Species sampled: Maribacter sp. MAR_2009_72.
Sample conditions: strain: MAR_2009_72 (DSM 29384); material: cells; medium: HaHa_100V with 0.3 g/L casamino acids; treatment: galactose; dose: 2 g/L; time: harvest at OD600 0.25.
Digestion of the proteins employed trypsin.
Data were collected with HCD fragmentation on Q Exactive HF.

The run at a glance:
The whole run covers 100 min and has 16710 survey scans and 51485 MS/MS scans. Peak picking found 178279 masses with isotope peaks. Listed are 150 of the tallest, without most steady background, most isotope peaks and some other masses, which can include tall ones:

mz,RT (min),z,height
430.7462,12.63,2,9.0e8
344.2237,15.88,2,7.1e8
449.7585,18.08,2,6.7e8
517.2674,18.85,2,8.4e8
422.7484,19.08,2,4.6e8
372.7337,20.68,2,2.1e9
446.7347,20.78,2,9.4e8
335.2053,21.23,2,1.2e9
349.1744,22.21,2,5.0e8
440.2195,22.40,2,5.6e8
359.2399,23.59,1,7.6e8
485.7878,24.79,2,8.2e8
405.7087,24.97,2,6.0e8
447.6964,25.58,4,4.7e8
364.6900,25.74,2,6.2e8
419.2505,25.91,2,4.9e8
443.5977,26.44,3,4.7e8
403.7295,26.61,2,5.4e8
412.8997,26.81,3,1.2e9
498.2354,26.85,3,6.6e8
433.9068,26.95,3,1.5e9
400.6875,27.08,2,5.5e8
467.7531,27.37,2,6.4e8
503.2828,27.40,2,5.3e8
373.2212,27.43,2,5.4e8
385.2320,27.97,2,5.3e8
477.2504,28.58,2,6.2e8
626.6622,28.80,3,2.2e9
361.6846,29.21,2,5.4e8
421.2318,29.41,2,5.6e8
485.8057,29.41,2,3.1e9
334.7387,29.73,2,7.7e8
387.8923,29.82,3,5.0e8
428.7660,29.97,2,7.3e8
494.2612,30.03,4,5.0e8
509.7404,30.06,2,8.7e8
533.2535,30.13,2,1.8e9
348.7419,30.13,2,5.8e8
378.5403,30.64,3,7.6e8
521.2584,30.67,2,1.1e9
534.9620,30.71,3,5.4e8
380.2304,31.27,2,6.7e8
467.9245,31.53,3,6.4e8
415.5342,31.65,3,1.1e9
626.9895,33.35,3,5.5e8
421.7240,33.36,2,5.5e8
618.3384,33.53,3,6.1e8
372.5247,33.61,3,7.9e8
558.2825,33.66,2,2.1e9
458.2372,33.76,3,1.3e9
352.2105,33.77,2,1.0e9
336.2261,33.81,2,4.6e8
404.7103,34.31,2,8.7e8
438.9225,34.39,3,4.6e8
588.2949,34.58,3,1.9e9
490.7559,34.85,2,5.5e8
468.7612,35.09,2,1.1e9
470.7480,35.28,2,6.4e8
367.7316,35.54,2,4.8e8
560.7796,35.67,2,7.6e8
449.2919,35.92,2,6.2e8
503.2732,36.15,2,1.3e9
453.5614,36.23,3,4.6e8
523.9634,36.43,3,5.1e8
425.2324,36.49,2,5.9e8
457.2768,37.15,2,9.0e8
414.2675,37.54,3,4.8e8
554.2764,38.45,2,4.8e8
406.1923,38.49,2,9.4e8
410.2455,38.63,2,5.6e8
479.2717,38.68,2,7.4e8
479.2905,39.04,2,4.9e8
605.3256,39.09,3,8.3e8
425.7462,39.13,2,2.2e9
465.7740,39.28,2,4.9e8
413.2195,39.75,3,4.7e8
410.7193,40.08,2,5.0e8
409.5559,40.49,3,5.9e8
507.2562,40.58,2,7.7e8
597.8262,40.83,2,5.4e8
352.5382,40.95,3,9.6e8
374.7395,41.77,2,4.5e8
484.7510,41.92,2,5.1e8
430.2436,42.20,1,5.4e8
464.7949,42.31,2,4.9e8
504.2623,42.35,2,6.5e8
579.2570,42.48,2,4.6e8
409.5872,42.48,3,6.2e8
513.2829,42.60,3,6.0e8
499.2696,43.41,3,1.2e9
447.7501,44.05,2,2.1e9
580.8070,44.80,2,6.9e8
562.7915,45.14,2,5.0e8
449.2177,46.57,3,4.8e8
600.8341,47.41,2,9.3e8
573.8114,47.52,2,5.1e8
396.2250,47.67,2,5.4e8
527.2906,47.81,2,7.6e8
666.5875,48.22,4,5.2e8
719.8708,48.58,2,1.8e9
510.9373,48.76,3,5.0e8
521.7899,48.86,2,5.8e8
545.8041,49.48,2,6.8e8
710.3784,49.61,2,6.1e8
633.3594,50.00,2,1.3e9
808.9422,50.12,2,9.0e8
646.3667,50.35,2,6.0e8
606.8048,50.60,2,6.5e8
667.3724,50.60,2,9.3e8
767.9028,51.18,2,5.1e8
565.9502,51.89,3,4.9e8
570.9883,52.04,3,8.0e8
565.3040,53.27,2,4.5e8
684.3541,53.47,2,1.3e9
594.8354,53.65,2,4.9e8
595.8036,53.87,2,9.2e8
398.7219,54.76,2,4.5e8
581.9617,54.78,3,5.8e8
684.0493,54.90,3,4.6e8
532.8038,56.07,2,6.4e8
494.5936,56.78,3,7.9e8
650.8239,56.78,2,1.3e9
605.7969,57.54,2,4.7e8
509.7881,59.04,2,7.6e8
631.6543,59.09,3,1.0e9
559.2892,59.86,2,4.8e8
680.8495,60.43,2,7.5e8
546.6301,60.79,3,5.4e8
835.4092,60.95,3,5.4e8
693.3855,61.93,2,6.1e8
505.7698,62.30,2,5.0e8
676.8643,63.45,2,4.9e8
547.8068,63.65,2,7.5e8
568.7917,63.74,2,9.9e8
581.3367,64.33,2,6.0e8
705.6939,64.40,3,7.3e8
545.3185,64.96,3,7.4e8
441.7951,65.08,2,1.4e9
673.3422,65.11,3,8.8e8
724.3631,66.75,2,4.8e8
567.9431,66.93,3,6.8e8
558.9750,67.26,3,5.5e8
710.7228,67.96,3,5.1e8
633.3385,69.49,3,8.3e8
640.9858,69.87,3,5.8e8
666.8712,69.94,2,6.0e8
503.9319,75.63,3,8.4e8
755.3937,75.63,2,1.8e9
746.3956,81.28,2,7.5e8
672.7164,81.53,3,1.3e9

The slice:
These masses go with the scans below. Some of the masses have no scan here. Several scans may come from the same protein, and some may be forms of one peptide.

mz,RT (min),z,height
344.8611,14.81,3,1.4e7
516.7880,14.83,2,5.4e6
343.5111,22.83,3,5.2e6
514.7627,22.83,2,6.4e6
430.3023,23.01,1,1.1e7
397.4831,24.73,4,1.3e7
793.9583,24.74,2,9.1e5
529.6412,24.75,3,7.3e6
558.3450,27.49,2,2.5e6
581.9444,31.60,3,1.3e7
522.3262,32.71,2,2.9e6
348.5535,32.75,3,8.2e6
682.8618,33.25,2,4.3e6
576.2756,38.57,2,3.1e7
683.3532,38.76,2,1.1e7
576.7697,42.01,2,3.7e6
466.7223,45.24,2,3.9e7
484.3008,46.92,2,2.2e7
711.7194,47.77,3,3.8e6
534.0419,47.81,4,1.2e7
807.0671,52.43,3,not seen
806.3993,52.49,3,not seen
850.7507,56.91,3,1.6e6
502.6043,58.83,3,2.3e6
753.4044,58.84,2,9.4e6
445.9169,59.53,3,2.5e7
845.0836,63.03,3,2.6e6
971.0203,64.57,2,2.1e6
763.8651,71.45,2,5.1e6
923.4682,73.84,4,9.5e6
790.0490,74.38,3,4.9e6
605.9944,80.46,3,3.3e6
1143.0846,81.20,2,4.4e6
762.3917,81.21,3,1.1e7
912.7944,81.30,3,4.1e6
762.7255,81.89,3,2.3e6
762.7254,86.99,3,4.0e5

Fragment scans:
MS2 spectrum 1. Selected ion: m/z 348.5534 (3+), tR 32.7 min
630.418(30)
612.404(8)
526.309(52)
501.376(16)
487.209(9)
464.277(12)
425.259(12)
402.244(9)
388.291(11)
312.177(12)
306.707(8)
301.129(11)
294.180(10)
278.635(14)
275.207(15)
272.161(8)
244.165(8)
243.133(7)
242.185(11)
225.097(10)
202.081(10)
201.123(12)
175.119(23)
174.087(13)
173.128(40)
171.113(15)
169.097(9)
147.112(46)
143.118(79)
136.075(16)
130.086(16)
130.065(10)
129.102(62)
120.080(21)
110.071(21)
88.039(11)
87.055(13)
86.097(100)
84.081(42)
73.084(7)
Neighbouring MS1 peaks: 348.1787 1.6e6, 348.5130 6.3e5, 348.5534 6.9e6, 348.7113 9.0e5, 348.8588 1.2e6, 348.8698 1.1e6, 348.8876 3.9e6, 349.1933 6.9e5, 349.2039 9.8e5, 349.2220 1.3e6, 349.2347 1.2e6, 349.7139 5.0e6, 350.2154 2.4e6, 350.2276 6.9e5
Top hit: VNSLELLKK (confident)
Peak labels:
* 147.112 = y1
* 275.207 = y2
* 388.291 = y3
* 501.376 = y4
* 630.418 = y5
* 129.102 = y1-H2O
* 130.086 = y1-NH3
* 612.404 = y5-H2O
* 306.707 = y5-H2O++
* 464.277 = y8-NH3++
* 84.081 = imm K-NH3
* 86.097 = imm L/I
* 87.055 = imm N

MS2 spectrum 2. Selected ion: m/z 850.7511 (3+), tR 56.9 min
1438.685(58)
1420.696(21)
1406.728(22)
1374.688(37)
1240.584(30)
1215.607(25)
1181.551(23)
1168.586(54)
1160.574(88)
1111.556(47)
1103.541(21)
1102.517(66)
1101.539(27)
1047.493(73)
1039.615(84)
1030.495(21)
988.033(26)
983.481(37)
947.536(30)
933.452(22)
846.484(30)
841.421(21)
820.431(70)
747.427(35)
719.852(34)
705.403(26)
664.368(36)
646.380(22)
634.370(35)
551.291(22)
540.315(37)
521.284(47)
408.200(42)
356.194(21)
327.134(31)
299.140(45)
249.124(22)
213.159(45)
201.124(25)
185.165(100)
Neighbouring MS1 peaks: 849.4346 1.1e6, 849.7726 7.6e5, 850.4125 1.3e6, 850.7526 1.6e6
Top hit: GHNVILADYQPTSENM[+15.9949]VIDFAAK with an M+1 precursor (probable)
Protein: 6-carboxy-5,6,7,8-tetrahydropterin synthase (SAMN05192540_1017, A0A1H4KNK7, Maribacter dokdonensis)
Peak labels:
* 551.291 = y5
* 664.368 = y6
* 1240.584 = y11
* 1438.685 = y13
* 719.852 = y13++
* 408.200 = b4
* 521.284 = b5
* 634.370 = b6
* 705.403 = b7
* 820.431 = b8
* 983.481 = b9
* 1111.556 = b10
* 201.124 = y2-NH3
* 1374.688 = y13-CH4SO
* 1420.696 = y13-H2O

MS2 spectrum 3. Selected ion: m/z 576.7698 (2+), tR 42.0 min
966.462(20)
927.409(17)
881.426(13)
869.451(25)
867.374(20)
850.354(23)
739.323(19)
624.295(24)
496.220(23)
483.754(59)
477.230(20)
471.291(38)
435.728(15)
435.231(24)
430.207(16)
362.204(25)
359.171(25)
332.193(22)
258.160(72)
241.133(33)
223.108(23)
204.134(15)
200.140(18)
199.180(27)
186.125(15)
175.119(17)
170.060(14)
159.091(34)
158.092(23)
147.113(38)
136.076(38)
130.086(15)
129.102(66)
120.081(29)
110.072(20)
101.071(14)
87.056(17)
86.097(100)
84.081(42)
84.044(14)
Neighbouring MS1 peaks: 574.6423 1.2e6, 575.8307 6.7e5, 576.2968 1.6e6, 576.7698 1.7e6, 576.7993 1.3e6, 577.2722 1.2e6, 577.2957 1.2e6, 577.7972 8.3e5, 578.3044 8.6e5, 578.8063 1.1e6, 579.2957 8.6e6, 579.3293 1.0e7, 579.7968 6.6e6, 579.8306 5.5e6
Top hit: WVQDFN[+0.9840]ASGK (confident)
Peak labels:
* 147.113 = y1
* 204.134 = y2
* 362.204 = y4
* 477.230 = y5
* 624.295 = y6
* 739.323 = y7
* 867.374 = y8
* 966.462 = y9
* 129.102 = y1-H2O
* 130.086 = y1-NH3
* 186.125 = y2-H2O
* 850.354 = y8-NH3
* 258.160 = a2
* 84.044 = imm Q-NH3
* 84.081 = imm K-NH3
* 101.071 = imm Q
* 120.081 = imm F
* 159.091 = imm W

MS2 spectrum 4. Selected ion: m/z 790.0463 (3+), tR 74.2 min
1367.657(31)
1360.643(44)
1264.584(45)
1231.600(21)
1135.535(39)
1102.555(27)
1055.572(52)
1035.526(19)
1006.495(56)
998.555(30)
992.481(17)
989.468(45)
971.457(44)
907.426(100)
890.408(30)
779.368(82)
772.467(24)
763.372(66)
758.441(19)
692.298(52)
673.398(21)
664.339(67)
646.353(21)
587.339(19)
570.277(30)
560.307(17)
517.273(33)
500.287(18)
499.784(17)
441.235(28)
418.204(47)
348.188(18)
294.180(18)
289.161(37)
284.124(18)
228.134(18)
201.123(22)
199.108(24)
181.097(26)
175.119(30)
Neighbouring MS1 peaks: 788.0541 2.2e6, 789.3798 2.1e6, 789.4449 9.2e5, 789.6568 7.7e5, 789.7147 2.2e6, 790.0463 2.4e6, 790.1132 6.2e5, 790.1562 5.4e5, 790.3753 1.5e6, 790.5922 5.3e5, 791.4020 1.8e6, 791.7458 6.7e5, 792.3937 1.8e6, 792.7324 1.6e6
Top hit: ARDEGYVPTIEEVQDFVENR with an M+2 precursor (confident)
Peak labels:
* 175.119 = y1
* 289.161 = y2
* 418.204 = y3
* 517.273 = y4
* 664.339 = y5
* 779.368 = y6
* 907.426 = y7
* 1006.495 = y8
* 1135.535 = y9
* 1264.584 = y10
* 692.298 = b6
* 989.468 = b9
* 1102.555 = b10
* 1231.600 = b11
* 1360.643 = b12
* 890.408 = y7-NH3
* 971.457 = b9-H2O
* 181.097 = internal PT-H2O
* 199.108 = internal PT
* 228.134 = internal VQ
* 441.235 = internal PTIE
* 570.277 = internal PTIEE

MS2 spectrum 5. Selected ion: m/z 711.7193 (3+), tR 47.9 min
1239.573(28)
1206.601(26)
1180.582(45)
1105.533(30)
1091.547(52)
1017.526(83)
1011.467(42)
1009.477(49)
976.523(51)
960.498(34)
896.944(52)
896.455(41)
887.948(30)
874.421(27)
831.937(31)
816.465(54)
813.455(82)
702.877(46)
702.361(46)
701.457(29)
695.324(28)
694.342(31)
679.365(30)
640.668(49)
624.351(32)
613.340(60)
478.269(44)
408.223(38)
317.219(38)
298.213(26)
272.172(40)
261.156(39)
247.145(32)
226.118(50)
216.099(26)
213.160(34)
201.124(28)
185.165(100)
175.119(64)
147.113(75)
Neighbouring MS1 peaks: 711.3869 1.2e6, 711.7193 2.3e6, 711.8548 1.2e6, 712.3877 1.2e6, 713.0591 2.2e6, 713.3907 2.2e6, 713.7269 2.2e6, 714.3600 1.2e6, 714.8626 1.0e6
Top hit: IVKEEIVDKFDHATVFNK with an M+1 precursor (probable)
Protein: a variant or close relative of 6-carboxy-5,6,7,8-tetrahydropterin synthase (SAMN05192540_1017, A0A1H4KNK7, Maribacter dokdonensis)
Peak labels:
* 147.113 = y1
* 261.156 = y2
* 408.223 = y3
* 831.937 = y14++
* 896.455 = y15++
* 960.498 = y16++
* 640.668 = y16+++
* 213.160 = b2
* 702.361 = y12-NH3++
* 887.948 = y15-NH3++
* 185.165 = a2

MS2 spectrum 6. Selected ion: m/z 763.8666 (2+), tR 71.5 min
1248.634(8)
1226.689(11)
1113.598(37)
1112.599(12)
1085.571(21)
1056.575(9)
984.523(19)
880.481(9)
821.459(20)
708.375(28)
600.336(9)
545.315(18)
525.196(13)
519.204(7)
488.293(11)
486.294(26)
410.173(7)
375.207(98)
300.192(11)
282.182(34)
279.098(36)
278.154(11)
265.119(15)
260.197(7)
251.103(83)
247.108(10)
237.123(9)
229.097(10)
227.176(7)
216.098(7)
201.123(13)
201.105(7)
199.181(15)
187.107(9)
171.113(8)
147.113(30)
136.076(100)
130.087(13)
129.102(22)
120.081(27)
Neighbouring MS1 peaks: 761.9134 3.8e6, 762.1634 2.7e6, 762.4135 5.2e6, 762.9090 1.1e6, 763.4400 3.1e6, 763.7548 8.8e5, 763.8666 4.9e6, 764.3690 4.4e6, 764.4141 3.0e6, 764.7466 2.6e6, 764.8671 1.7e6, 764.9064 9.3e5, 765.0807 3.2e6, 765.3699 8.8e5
Top hit: DYYTYLYGLPMK (confident)
Protein: Uncharacterized protein (CJ263_07130, A0A223VBF3, Maribacter cobaltidurans)
Peak labels:
* 147.113 = y1
* 278.154 = y2
* 375.207 = y3
* 488.293 = y4
* 545.315 = y5
* 708.375 = y6
* 821.459 = y7
* 984.523 = y8
* 1085.571 = y9
* 1248.634 = y10
* 279.098 = b2
* 129.102 = y1-H2O
* 130.087 = y1-NH3
* 525.196 = b4-H2O
* 251.103 = a2
* 171.113 = internal GL
* 237.123 = internal YT-CO
* 247.108 = internal YT-H2O
* 265.119 = internal YT
* 136.076 = imm Y

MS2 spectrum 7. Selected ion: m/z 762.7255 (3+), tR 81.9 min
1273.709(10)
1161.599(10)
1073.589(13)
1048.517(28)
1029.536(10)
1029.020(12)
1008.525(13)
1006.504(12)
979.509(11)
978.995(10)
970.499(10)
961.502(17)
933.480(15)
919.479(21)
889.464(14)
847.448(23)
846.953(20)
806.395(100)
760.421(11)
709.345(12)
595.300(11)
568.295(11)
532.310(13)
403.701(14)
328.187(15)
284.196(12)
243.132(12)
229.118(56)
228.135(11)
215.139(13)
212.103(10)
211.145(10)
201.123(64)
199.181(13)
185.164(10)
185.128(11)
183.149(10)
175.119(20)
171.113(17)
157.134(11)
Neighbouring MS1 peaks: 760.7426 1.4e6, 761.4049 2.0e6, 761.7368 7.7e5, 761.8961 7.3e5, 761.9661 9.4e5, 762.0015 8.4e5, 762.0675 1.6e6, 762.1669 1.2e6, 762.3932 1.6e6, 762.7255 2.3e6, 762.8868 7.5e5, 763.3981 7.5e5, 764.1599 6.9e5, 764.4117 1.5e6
Top hit: GIETQLYFTAIELPNFSWR with an M+1 precursor (probable)
Peak labels:
* 175.119 = y1
* 595.300 = y4
* 709.345 = y5
* 806.395 = y6
* 403.701 = y6++
* 919.479 = y7
* 1048.517 = y8
* 1161.599 = y9
* 171.113 = b2

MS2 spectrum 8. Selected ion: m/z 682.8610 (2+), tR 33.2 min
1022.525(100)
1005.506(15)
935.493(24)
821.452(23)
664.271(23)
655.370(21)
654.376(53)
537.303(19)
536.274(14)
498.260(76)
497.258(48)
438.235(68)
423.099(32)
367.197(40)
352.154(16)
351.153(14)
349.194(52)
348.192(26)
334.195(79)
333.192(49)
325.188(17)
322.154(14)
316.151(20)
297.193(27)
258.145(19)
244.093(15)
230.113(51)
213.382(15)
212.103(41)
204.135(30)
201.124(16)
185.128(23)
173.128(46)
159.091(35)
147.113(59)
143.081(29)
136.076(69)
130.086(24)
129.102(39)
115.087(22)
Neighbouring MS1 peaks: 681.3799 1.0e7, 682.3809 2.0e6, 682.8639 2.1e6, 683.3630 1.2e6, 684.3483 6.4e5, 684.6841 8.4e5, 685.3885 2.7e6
Top hit: AASISNGNLVYQK (confident)
Peak labels:
* 147.113 = y1
* 438.235 = y3
* 537.303 = y4
* 821.452 = y7
* 935.493 = y8
* 1022.525 = y9
* 143.081 = b2
* 230.113 = b3
* 129.102 = y1-H2O
* 130.086 = y1-NH3
* 258.145 = y2-NH3
* 1005.506 = y9-NH3
* 212.103 = b3-H2O
* 325.188 = b4-H2O
* 115.087 = a2
* 173.128 = internal SI-CO
* 201.124 = internal SI
* 136.076 = imm Y

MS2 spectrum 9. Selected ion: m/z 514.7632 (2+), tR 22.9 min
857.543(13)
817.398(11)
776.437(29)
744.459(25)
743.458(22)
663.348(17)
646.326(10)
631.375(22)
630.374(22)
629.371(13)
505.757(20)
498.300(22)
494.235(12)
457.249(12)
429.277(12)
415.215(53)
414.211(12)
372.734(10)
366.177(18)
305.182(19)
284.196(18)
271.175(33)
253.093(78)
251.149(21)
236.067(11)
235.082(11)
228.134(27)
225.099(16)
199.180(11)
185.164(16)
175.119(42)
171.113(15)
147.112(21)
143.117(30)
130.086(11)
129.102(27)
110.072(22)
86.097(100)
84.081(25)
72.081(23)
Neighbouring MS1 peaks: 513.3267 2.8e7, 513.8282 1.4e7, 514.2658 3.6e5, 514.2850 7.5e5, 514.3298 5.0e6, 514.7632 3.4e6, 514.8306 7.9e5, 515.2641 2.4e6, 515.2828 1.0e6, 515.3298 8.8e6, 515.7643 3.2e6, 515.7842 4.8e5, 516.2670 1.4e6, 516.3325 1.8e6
Top hit: DHLQMVGTK (confident)
Protein: (2Fe-2S)-binding protein (V1I91_18765, A0ABU7IYP4, Maribacter cobaltidurans)
Peak labels:
* 147.112 = y1
* 305.182 = y3
* 663.348 = y6
* 776.437 = y7
* 457.249 = y8++
* 253.093 = b2
* 366.177 = b3
* 494.235 = b4
* 129.102 = y1-H2O
* 130.086 = y1-NH3
* 646.326 = y6-NH3
* 235.082 = b2-H2O
* 225.099 = a2
* 505.757 = precursor-H2O++
* 251.149 = internal HL
* 72.081 = imm V
* 84.081 = imm K-NH3
* 86.097 = imm L/I
* 110.072 = imm H

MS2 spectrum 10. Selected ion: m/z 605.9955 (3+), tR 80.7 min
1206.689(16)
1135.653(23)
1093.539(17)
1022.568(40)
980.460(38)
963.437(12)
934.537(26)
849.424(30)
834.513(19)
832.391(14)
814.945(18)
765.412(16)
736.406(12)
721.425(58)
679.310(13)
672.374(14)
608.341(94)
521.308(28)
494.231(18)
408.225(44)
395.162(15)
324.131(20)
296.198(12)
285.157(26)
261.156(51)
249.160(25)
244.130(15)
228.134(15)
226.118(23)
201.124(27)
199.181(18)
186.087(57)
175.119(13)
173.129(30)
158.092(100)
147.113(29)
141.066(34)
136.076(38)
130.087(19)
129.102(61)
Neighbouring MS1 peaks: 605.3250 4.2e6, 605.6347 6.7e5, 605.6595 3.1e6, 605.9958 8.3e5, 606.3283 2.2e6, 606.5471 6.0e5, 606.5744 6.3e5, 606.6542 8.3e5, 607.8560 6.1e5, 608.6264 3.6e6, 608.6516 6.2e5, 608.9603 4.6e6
Top hit: NAVGEHALGMLLSLFNK with an M+2 precursor (confident)
Protein: D-3-phosphoglycerate dehydrogenase (SAMN05192545_3045, A0ABY0UUY7, Maribacter dokdonensis)
Peak labels:
* 147.113 = y1
* 261.156 = y2
* 408.225 = y3
* 521.308 = y4
* 608.341 = y5
* 721.425 = y6
* 834.513 = y7
* 1022.568 = y9
* 1135.653 = y10
* 1206.689 = y11
* 672.374 = y12++
* 765.412 = y14++
* 814.945 = y15++
* 186.087 = b2
* 285.157 = b3
* 679.310 = b7
* 849.424 = b9
* 980.460 = b10
* 1093.539 = b11
* 129.102 = y1-H2O
* 130.087 = y1-NH3
* 244.130 = y2-NH3
* 832.391 = b9-NH3
* 963.437 = b10-NH3
* 158.092 = a2
* 173.129 = internal LS-CO
* 201.124 = internal LS
* 228.134 = internal AVG
* 324.131 = internal GEH

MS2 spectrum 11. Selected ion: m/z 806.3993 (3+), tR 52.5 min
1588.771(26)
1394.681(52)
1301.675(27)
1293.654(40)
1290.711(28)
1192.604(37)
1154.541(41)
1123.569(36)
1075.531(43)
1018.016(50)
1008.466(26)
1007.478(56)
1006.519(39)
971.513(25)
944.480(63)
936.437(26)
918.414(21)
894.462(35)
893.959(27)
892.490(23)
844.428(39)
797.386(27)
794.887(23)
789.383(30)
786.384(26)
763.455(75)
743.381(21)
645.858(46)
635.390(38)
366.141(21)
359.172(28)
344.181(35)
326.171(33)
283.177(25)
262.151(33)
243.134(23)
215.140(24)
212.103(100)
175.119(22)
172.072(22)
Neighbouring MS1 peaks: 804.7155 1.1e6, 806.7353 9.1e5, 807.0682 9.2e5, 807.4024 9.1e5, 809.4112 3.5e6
Top hit: GNPNFTVVGHTTGENEGAFLISR (confident)
Peak labels:
* 175.119 = y1
* 262.151 = y2
* 635.390 = y5
* 763.455 = y7
* 892.490 = y8
* 1006.519 = y9
* 1192.604 = y11
* 1293.654 = y12
* 1394.681 = y13
* 1588.771 = y15
* 794.887 = y15++
* 844.428 = y16++
* 893.959 = y17++
* 944.480 = y18++
* 1018.016 = y19++
* 1123.569 = y21++
* 172.072 = b2
* 786.384 = y15-NH3++
* 366.141 = b4-NH3
* 212.103 = internal NP
* 359.172 = internal PNF
* 894.462 = y17++ iso1

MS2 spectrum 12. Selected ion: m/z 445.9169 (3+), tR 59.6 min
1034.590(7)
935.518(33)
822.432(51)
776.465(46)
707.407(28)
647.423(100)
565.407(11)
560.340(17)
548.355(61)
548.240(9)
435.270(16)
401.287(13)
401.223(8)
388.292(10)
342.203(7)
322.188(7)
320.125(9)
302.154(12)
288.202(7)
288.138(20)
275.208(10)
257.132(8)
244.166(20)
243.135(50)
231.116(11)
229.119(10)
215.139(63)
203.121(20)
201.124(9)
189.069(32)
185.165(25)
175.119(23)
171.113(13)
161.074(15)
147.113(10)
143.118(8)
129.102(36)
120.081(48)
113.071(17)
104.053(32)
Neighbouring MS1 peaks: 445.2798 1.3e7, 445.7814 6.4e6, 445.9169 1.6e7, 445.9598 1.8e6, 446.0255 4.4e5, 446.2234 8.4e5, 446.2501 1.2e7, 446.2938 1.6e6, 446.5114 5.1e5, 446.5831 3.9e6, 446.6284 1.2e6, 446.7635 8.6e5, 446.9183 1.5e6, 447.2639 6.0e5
Top hit: LGMVIDFGDLKK (confident)
Protein: 6-carboxy-5,6,7,8-tetrahydropterin synthase (SAMN05192540_1017, A0A1H4KNK7, Maribacter dokdonensis)
Peak labels:
* 147.113 = y1
* 275.208 = y2
* 388.292 = y3
* 560.340 = y5
* 707.407 = y6
* 822.432 = y7
* 935.518 = y8
* 1034.590 = y9
* 171.113 = b2
* 302.154 = b3
* 401.223 = b4
* 129.102 = y1-H2O
* 143.118 = a2
* 288.138 = internal GMV
* 320.125 = internal DFG
* 104.053 = imm M
* 120.081 = imm F
Likely also present: IEVFLLR (2+, m/z 445.28): y1 175.119, b2 243.135, y2 288.202, b3 342.203, y3 401.287, y4 548.355, y5 647.423, y6 776.465

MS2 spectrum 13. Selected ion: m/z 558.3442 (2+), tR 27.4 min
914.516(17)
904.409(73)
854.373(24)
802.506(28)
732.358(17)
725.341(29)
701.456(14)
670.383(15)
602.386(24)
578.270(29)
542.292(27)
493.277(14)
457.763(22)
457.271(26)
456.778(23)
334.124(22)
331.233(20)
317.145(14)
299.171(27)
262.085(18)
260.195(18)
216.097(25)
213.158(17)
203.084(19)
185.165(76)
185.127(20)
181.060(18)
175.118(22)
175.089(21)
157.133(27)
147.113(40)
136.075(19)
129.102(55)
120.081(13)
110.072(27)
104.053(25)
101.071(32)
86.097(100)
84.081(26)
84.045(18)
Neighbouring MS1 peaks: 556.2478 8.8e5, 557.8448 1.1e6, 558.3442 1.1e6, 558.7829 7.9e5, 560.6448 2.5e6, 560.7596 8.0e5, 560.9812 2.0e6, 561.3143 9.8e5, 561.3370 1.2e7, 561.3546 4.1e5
Top hit: LAQTVVDKIK with an M+1 precursor (confident)
Protein: D-3-phosphoglycerate dehydrogenase (SAMN05192545_3045, A0ABY0UUY7, Maribacter dokdonensis)
Peak labels:
* 147.113 = y1
* 260.195 = y2
* 602.386 = y5
* 701.456 = y6
* 802.506 = y7
* 185.127 = b2
* 129.102 = y1-H2O
* 456.778 = y8-H2O++
* 457.271 = y8-NH3++
* 157.133 = a2
* 84.045 = imm Q-NH3
* 84.081 = imm K-NH3
* 86.097 = imm L/I
* 101.071 = imm Q

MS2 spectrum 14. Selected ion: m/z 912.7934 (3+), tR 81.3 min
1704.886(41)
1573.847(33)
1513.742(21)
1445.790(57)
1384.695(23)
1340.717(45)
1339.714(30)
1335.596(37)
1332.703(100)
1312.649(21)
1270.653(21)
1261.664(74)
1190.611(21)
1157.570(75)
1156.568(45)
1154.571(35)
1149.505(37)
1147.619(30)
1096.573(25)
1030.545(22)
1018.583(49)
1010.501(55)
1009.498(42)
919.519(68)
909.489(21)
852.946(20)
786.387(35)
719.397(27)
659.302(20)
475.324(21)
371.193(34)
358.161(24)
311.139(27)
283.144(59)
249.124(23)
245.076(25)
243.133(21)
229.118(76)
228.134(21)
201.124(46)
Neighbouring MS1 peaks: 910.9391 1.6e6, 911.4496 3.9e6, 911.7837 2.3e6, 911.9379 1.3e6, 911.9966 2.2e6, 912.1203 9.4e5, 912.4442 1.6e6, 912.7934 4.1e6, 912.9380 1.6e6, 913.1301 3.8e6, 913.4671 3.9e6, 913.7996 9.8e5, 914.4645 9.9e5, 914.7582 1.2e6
Top hit: IDESTMELLMQLANEVSLEDSIKK (confident)
Peak labels:
* 475.324 = y4
* 719.397 = y6
* 919.519 = y8
* 1018.583 = y9
* 1147.619 = y10
* 1261.664 = y11
* 1332.703 = y12
* 1445.790 = y13
* 1573.847 = y14
* 1704.886 = y15
* 852.946 = y15++
* 909.489 = y16++
* 1030.545 = y18++
* 229.118 = b2
* 358.161 = b3
* 201.124 = a2
* 243.133 = internal EL
* 245.076 = internal DE

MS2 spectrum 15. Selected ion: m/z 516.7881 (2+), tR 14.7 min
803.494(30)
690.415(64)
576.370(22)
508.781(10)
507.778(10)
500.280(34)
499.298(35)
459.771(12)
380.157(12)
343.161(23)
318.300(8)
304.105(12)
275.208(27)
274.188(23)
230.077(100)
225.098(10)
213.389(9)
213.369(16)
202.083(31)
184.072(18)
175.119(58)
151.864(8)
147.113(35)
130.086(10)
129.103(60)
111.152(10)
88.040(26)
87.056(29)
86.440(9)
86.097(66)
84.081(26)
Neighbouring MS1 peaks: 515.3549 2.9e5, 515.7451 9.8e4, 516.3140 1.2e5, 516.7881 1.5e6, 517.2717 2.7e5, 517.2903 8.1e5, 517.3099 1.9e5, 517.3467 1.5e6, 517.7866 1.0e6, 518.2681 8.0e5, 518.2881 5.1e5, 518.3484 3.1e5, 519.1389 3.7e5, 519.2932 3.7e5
Top hit: NDINTSIKK (confident)
Peak labels:
* 147.113 = y1
* 275.208 = y2
* 576.370 = y5
* 690.415 = y6
* 803.494 = y7
* 459.771 = y8++
* 230.077 = b2
* 343.161 = b3
* 129.103 = y1-H2O
* 130.086 = y1-NH3
* 87.056 = a1
* 202.083 = a2
* 507.778 = precursor-H2O++
* 84.081 = imm K-NH3
* 86.097 = imm L/I
* 88.040 = imm D

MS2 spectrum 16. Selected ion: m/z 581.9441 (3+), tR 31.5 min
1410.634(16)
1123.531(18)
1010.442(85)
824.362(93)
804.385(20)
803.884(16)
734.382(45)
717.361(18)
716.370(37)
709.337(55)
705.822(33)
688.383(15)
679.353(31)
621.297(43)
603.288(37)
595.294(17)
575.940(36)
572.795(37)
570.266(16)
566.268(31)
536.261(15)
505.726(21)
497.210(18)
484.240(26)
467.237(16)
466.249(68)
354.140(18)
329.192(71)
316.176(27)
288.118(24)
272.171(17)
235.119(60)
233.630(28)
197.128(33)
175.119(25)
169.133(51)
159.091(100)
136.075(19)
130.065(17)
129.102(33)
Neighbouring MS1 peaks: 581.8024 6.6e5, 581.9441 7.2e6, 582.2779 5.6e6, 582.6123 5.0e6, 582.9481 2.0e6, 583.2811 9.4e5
Top hit: HPVTGEIWDNEHGPR (confident)
Peak labels:
* 175.119 = y1
* 272.171 = y2
* 329.192 = y3
* 466.249 = y4
* 233.630 = y4++
* 595.294 = y5
* 709.337 = y6
* 824.362 = y7
* 1010.442 = y8
* 505.726 = y8++
* 1123.531 = y9
* 1410.634 = y12
* 705.822 = y12++
* 803.884 = y14++
* 536.261 = y14+++
* 235.119 = b2
* 621.297 = b6
* 734.382 = b7
* 497.210 = y8-NH3++
* 316.176 = b3-H2O
* 603.288 = b6-H2O
* 716.370 = b7-H2O
* 566.268 = b10-H2O++
* 575.940 = precursor-H2O+++
* 169.133 = internal PV-CO
* 197.128 = internal PV
* 288.118 = internal TGE
* 484.240 = internal PVTGE
* 159.091 = imm W
* 804.385 = y14++ iso1

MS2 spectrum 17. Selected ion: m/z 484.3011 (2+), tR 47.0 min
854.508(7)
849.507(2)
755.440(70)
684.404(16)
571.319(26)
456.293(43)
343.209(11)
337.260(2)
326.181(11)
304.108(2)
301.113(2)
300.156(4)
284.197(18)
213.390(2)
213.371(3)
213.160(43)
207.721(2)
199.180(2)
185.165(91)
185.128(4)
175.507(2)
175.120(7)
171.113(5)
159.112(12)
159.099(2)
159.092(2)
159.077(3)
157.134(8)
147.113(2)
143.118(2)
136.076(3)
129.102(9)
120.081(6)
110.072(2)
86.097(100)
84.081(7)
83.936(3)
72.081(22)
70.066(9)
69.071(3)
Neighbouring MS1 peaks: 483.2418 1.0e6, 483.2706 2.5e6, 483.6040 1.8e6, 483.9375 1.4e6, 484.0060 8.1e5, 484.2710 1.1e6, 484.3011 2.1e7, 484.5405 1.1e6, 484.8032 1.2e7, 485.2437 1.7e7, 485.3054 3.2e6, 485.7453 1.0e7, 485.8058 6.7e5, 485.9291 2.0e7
Top hit: IVALDLPAR (confident)
Peak labels:
* 175.120 = y1
* 343.209 = y3
* 456.293 = y4
* 571.319 = y5
* 684.404 = y6
* 755.440 = y7
* 854.508 = y8
* 213.160 = b2
* 284.197 = b3
* 326.181 = y3-NH3
* 185.165 = a2
* 143.118 = internal VA-CO
* 157.134 = internal AL-CO
* 171.113 = internal VA
* 185.128 = internal AL
* 300.156 = internal ALD
* 70.066 = imm P
* 72.081 = imm V
* 86.097 = imm L/I

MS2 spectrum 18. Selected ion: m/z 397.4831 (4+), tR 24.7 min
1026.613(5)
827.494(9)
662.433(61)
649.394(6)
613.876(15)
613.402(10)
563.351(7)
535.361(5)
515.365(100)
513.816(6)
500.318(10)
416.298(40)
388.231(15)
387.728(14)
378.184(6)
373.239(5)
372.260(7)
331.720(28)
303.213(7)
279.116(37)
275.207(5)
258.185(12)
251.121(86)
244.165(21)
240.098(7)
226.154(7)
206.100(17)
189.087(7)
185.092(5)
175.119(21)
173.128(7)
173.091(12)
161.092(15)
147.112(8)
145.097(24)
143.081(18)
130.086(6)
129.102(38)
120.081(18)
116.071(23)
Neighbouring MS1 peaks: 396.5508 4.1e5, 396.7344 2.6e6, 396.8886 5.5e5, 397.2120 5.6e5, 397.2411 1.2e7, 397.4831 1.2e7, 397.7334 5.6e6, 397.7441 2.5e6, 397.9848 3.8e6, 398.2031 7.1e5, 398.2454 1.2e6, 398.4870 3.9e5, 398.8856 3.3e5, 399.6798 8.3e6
Top hit: STTATVAKDVLQKPK (confident)
Peak labels:
* 147.112 = y1
* 244.165 = y2
* 372.260 = y3
* 500.318 = y4
* 613.402 = y5
* 827.494 = y7
* 513.816 = y9++
* 563.351 = y10++
* 613.876 = y11++
* 649.394 = y12++
* 189.087 = b2
* 129.102 = y1-H2O
* 130.086 = y1-NH3
* 226.154 = y2-H2O
* 161.092 = a2

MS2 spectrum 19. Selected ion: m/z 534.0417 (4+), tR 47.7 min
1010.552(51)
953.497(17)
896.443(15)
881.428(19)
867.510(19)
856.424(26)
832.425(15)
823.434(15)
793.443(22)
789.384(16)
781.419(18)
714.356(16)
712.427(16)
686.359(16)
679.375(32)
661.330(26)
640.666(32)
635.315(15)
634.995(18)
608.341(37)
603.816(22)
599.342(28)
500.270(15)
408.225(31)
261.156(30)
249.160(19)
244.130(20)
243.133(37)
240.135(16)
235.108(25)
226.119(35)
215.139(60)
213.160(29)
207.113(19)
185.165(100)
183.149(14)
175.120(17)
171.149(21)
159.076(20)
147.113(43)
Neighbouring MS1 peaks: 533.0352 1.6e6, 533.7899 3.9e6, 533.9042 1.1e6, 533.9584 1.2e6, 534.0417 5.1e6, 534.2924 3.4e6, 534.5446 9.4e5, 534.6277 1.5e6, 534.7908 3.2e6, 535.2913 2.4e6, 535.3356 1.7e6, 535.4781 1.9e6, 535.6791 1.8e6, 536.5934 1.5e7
Top hit: IVKEEIVDKFDHATVFNK with an M+1 precursor (confident)
Protein: a variant or close relative of 6-carboxy-5,6,7,8-tetrahydropterin synthase (SAMN05192540_1017, A0A1H4KNK7, Maribacter dokdonensis)
Peak labels:
* 147.113 = y1
* 261.156 = y2
* 408.225 = y3
* 608.341 = y5
* 679.375 = y6
* 603.816 = y10++
* 661.330 = y11++
* 896.443 = y15++
* 640.666 = y16+++
* 213.160 = b2
* 599.342 = b5
* 712.427 = b6
* 244.130 = y2-NH3
* 185.165 = a2
* 215.139 = internal EI-CO
* 243.133 = internal EI
* 500.270 = internal KEEI

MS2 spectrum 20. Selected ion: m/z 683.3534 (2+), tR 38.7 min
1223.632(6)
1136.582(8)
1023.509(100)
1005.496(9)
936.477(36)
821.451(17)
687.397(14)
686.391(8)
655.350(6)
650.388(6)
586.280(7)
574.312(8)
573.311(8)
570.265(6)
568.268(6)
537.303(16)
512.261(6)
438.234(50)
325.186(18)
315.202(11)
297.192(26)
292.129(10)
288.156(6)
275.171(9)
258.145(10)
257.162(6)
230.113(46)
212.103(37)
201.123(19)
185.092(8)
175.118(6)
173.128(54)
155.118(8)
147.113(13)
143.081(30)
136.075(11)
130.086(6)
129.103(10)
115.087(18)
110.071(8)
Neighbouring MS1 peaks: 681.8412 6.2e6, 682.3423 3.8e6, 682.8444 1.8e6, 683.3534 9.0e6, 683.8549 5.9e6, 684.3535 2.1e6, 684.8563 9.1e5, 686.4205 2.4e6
Relative to scan 8, this peptide measures about 0.98 Da heavier. Recurring here: that scan's b2, b3, y1, y3, y4 and y7. Shifted by that mass: that scan's y8 to 936.477, y9 to 1023.509.
Top hit: AASISN[+0.9840]GNLVYQK (confident)
Peak labels:
* 147.113 = y1
* 275.171 = y2
* 438.234 = y3
* 537.303 = y4
* 650.388 = y5
* 821.451 = y7
* 936.477 = y8
* 1023.509 = y9
* 512.261 = y9++
* 1223.632 = y11
* 143.081 = b2
* 230.113 = b3
* 129.103 = y1-H2O
* 130.086 = y1-NH3
* 257.162 = y2-H2O
* 258.145 = y2-NH3
* 1005.496 = y9-H2O
* 212.103 = b3-H2O
* 325.186 = b4-H2O
* 115.087 = a2
* 173.128 = internal SI-CO
* 201.123 = internal SI
* 288.156 = internal SIS
* 292.129 = internal YQ
* 136.075 = imm Y

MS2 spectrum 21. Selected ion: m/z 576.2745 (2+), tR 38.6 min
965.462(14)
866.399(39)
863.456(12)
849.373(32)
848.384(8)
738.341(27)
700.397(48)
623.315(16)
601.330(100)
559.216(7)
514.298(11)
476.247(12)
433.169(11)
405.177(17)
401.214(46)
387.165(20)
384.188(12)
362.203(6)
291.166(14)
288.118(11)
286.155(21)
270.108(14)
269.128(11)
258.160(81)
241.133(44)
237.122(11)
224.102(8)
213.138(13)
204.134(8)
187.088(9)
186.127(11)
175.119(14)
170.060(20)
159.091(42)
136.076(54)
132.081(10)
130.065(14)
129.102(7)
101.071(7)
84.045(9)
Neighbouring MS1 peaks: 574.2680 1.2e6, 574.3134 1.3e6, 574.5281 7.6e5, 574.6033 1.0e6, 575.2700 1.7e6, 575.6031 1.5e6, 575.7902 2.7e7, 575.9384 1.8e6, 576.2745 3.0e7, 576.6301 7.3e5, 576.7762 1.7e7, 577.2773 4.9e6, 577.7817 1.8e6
Against scan 3, this peptide measures about 0.99 Da lighter. Shared peaks include that scan's y2 and y4. Moved by the same mass: that scan's y5 to 476.247, y6 to 623.315, y7 to 738.341, y8 to 866.399, y9 to 965.462.
Top hit: WVQDFNASGK (probable)
Peak labels:
* 204.134 = y2
* 291.166 = y3
* 362.203 = y4
* 476.247 = y5
* 623.315 = y6
* 738.341 = y7
* 866.399 = y8
* 965.462 = y9
* 286.155 = b2
* 129.102 = y1-H2O
* 848.384 = y8-H2O
* 849.373 = y8-NH3
* 258.160 = a2
* 84.045 = imm Q-NH3
* 101.071 = imm Q
* 159.091 = imm W
Likely also present: EGTYVSIPER (2+, m/z 575.79): y1 175.119, b3 288.118, y3 401.214, y4 514.298, y5 601.330, y6 700.397, y7 863.456

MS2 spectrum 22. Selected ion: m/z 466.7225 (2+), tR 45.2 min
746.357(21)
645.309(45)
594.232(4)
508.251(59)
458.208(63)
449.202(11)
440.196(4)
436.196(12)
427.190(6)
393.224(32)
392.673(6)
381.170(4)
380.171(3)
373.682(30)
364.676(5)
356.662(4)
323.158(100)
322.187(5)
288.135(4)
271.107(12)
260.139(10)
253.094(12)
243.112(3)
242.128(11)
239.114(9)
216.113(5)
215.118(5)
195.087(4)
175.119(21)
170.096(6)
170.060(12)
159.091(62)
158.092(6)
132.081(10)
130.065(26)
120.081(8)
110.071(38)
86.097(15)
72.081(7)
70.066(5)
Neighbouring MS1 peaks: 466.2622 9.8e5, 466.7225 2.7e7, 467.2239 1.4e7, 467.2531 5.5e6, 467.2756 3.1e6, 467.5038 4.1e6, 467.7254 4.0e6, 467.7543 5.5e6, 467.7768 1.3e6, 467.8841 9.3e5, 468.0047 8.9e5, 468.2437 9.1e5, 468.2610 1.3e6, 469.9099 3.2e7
Top hit: unassigned

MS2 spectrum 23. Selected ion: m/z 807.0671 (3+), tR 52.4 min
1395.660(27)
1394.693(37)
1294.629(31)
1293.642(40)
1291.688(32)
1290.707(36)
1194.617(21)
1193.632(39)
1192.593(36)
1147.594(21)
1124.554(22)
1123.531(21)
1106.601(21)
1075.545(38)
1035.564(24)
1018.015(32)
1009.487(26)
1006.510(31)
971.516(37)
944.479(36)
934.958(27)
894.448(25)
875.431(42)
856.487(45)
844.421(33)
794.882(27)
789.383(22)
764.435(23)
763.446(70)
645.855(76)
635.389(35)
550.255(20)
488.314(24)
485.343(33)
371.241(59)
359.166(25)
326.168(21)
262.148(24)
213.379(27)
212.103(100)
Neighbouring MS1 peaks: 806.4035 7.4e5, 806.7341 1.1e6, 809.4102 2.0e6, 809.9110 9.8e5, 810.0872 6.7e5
Top hit: GNPNFTVVGHTTGENEGAFLISR with an M+2 precursor (probable)
Peak labels:
* 262.148 = y2
* 488.314 = y4
* 635.389 = y5
* 763.446 = y7
* 1192.593 = y11
* 1293.642 = y12
* 1394.693 = y13
* 794.882 = y15++
* 844.421 = y16++
* 944.479 = y18++
* 1018.015 = y19++
* 1124.554 = b11
* 1009.487 = y19-NH3++

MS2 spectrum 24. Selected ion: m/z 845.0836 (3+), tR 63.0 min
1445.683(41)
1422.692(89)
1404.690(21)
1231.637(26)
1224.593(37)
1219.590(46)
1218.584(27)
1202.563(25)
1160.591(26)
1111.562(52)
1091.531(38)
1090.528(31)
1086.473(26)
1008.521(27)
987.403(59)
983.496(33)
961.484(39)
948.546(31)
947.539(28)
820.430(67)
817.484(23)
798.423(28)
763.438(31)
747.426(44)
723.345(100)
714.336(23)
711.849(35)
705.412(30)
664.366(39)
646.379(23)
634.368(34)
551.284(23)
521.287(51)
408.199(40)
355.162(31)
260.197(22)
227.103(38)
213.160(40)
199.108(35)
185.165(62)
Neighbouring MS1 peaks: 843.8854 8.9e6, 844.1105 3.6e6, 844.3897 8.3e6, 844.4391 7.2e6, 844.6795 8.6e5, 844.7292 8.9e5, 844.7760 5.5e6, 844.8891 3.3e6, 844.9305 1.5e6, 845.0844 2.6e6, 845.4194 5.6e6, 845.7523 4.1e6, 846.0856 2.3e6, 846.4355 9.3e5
Top hit: GHNVILADYQPTSENMVIDFAAK (confident)
Protein: 6-carboxy-5,6,7,8-tetrahydropterin synthase (SAMN05192540_1017, A0A1H4KNK7, Maribacter dokdonensis)
Peak labels:
* 551.284 = y5
* 664.366 = y6
* 763.438 = y7
* 1008.521 = y9
* 1224.593 = y11
* 1422.692 = y13
* 711.849 = y13++
* 408.199 = b4
* 521.287 = b5
* 634.368 = b6
* 705.412 = b7
* 820.430 = b8
* 983.496 = b9
* 1111.562 = b10
* 1404.690 = y13-H2O

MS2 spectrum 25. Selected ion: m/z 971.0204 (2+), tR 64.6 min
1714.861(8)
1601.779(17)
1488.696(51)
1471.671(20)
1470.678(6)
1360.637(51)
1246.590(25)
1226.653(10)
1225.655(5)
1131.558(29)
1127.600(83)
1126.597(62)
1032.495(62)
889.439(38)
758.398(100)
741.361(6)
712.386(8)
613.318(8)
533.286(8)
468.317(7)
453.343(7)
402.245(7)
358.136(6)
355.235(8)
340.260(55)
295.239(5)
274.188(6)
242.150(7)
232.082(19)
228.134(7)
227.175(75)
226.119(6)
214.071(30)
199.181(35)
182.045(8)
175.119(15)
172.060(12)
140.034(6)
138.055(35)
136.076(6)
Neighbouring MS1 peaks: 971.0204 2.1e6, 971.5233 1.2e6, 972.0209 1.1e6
Top hit: not identified

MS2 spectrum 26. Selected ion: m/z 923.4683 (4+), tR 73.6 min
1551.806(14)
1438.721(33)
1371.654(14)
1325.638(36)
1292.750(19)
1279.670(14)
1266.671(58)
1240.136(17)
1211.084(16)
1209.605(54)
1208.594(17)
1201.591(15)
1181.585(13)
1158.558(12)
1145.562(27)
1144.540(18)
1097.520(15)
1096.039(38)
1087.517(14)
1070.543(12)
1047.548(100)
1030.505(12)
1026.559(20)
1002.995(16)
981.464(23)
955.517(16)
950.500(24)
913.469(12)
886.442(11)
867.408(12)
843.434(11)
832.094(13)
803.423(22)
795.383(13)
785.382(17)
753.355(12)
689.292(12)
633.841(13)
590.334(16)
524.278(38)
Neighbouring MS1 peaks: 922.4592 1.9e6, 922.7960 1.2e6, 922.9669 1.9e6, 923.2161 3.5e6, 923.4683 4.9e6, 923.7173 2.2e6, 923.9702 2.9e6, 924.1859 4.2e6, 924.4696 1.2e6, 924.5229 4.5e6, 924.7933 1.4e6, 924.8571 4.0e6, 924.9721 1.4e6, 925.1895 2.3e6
Top hit: IKPGSGIGSSAASSAGAVWAMNHLLDYPFNNTDLVK with an M+2 precursor (probable)
Peak labels:
* 803.423 = y7
* 950.500 = y8
* 1047.548 = y9
* 524.278 = y9++
* 1325.638 = y11
* 1438.721 = y12
* 1551.806 = y13
* 1002.995 = y17++
* 1096.039 = y18++
* 1145.562 = y19++
* 1209.605 = y21++
* 955.517 = b11
* 1026.559 = b12
* 1240.136 = b26++
* 1181.585 = b35+++
* 1087.517 = y18-NH3++
* 689.292 = internal PFNNTD

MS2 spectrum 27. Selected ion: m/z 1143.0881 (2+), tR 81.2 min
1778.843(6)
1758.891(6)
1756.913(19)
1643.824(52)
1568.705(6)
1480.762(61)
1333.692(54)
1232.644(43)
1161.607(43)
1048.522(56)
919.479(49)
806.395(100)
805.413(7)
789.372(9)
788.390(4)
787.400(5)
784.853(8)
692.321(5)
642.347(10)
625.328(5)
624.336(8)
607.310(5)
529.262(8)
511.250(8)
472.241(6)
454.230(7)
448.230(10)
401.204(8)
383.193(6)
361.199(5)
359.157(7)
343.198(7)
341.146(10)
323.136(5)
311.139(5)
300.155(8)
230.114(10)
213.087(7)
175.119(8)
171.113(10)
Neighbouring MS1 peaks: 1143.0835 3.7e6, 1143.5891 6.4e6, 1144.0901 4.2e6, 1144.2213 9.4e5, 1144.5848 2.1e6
Top hit: GIETQLYFTAIELPNFSWR (confident)
Peak labels:
* 175.119 = y1
* 361.199 = y2
* 448.230 = y3
* 806.395 = y6
* 919.479 = y7
* 1048.522 = y8
* 1161.607 = y9
* 1232.644 = y10
* 1333.692 = y11
* 1480.762 = y12
* 1643.824 = y13
* 1756.913 = y14
* 171.113 = b2
* 300.155 = b3
* 401.204 = b4
* 529.262 = b5
* 642.347 = b6
* 805.413 = b7
* 692.321 = y5-NH3
* 789.372 = y6-NH3
* 383.193 = b4-H2O
* 511.250 = b5-H2O
* 624.336 = b6-H2O
* 787.400 = b7-H2O
* 788.390 = b7-NH3
* 230.114 = internal TQ
* 311.139 = internal YF
* 341.146 = internal ETQ-H2O
* 343.198 = internal TQL
* 359.157 = internal ETQ
* 454.230 = internal ELPN
* 472.241 = internal IETQ

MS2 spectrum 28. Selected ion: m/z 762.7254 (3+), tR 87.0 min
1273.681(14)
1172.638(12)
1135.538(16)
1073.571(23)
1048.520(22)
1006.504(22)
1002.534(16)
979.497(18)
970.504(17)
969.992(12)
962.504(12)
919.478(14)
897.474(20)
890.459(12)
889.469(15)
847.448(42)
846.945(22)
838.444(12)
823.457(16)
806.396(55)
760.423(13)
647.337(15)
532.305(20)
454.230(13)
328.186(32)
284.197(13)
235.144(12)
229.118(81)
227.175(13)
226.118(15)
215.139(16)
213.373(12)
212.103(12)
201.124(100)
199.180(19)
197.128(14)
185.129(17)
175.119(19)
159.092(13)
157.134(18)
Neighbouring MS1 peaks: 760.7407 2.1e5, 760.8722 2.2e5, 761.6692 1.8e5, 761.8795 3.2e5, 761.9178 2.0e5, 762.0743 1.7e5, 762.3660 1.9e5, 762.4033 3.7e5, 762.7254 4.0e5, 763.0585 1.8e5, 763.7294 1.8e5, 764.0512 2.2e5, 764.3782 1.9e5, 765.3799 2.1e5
Top hit: GIETQLYFTAIELPNFSWR with an M+1 precursor (possible)
Peak labels:
* 175.119 = y1
* 806.396 = y6
* 919.478 = y7
* 1048.520 = y8
* 159.092 = imm W

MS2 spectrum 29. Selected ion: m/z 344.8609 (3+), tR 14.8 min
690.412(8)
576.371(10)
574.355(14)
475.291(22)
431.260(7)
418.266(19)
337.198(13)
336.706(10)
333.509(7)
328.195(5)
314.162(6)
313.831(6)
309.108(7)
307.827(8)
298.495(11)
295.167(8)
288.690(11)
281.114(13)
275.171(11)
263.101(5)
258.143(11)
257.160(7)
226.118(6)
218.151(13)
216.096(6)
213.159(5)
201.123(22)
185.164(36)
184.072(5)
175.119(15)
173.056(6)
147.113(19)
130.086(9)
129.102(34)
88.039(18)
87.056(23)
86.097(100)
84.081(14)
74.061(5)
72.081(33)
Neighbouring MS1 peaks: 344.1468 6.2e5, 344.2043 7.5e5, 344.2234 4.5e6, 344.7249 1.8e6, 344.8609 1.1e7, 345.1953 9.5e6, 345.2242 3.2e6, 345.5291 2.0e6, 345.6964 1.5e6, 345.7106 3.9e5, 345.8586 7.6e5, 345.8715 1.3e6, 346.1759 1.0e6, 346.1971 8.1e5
Same neutral mass as scan 15, at another charge and at about the same time. Shared peaks include that scan's y1, y5 and y6.
Top hit: NDINTSIKK (probable)
Peak labels:
* 147.113 = y1
* 74.061 = y1++
* 576.371 = y5
* 288.690 = y5++
* 690.412 = y6
* 129.102 = y1-H2O
* 130.086 = y1-NH3
* 336.706 = y6-H2O++
* 337.198 = y6-NH3++
* 87.056 = a1
* 84.081 = imm K-NH3
* 86.097 = imm L/I
* 88.039 = imm D

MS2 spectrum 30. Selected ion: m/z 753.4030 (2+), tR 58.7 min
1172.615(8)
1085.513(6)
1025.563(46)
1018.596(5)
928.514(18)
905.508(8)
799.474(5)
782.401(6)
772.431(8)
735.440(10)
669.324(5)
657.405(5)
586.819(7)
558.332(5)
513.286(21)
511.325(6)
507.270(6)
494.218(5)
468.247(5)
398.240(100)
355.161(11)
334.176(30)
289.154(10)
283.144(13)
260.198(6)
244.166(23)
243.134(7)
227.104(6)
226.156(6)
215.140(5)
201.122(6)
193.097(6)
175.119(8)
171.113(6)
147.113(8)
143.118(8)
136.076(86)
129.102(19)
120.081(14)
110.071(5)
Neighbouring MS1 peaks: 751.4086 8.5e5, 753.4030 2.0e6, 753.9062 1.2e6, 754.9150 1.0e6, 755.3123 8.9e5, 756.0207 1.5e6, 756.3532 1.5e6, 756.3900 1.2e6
Top hit: GLYFPEQINSLPK (confident)
Peak labels:
* 147.113 = y1
* 244.166 = y2
* 558.332 = y5
* 799.474 = y7
* 928.514 = y8
* 1025.563 = y9
* 513.286 = y9++
* 586.819 = y10++
* 171.113 = b2
* 334.176 = b3
* 129.102 = y1-H2O
* 226.156 = y2-H2O
* 143.118 = a2
* 201.122 = internal SL
* 227.104 = internal PE
* 355.161 = internal PEQ
* 468.247 = internal PEQI
* 669.324 = internal PEQINS
* 120.081 = imm F
* 136.076 = imm Y

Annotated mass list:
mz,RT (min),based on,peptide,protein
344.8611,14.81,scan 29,NDINTSIKK,-
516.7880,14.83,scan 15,NDINTSIKK,-
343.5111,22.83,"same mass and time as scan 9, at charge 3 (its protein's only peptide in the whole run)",DHLQMVGTK,(2Fe-2S)-binding protein (A0ABU7IYP4) (rests on one peptide)
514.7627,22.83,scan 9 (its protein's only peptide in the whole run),DHLQMVGTK,(2Fe-2S)-binding protein (A0ABU7IYP4) (rests on one peptide)
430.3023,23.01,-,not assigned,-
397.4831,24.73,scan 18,STTATVAKDVLQKPK,-
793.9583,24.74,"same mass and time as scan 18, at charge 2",STTATVAKDVLQKPK,-
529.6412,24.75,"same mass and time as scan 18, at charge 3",STTATVAKDVLQKPK,-
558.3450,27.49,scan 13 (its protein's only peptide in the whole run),LAQTVVDKIK with an M+1 precursor,D-3-phosphoglycerate dehydrogenase (A0ABY0UUY7) (rests on one peptide)
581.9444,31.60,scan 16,HPVTGEIWDNEHGPR,-
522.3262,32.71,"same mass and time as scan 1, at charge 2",VNSLELLKK,-
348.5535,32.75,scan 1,VNSLELLKK,-
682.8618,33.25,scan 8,AASISNGNLVYQK,-
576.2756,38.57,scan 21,WVQDFNASGK,-
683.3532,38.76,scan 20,AASISN[+0.9840]GNLVYQK,-
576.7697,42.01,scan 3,WVQDFN[+0.9840]ASGK,-
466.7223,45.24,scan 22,not assigned,-
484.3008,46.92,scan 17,IVALDLPAR,-
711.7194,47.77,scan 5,IVKEEIVDKFDHATVFNK with an M+1 precursor,"a variant or close relative of 6-carboxy-5,6,7,8-tetrahydropterin synthase (A0A1H4KNK7)"
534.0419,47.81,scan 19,IVKEEIVDKFDHATVFNK with an M+1 precursor,"a variant or close relative of 6-carboxy-5,6,7,8-tetrahydropterin synthase (A0A1H4KNK7)"
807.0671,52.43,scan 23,GNPNFTVVGHTTGENEGAFLISR with an M+2 precursor,-
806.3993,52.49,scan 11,GNPNFTVVGHTTGENEGAFLISR,-
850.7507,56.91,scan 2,GHNVILADYQPTSENM[+15.9949]VIDFAAK with an M+1 precursor,"6-carboxy-5,6,7,8-tetrahydropterin synthase (A0A1H4KNK7)"
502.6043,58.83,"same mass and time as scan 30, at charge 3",GLYFPEQINSLPK,-
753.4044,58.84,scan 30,GLYFPEQINSLPK,-
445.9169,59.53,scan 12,LGMVIDFGDLKK,"6-carboxy-5,6,7,8-tetrahydropterin synthase (A0A1H4KNK7)"
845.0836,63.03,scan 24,GHNVILADYQPTSENMVIDFAAK,"6-carboxy-5,6,7,8-tetrahydropterin synthase (A0A1H4KNK7)"
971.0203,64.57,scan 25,not assigned,-
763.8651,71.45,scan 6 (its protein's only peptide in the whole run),DYYTYLYGLPMK,Uncharacterized protein (A0A223VBF3) (rests on one peptide)
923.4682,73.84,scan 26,IKPGSGIGSSAASSAGAVWAMNHLLDYPFNNTDLVK with an M+2 precursor,-
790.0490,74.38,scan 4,ARDEGYVPTIEEVQDFVENR with an M+2 precursor,-
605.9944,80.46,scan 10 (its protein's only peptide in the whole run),NAVGEHALGMLLSLFNK with an M+2 precursor,D-3-phosphoglycerate dehydrogenase (A0ABY0UUY7) (rests on one peptide)
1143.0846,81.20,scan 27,GIETQLYFTAIELPNFSWR,-
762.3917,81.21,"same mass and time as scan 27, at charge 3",GIETQLYFTAIELPNFSWR,-
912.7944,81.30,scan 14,IDESTMELLMQLANEVSLEDSIKK,-
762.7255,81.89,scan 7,GIETQLYFTAIELPNFSWR with an M+1 precursor,-
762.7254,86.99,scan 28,GIETQLYFTAIELPNFSWR with an M+1 precursor (uncertain),-

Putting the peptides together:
- Scans 2, 5, 12, 19 and 24: 3 peptides of 6-carboxy-5,6,7,8-tetrahydropterin synthase (SAMN05192540_1017, A0A1H4KNK7, Maribacter dokdonensis) or of its close relatives.
- Scans 10 and 13: 2 peptides of D-3-phosphoglycerate dehydrogenase (SAMN05192545_3045, A0ABY0UUY7, Maribacter dokdonensis). These scans cover residues 98-114 and 300-309 of its 320 residues.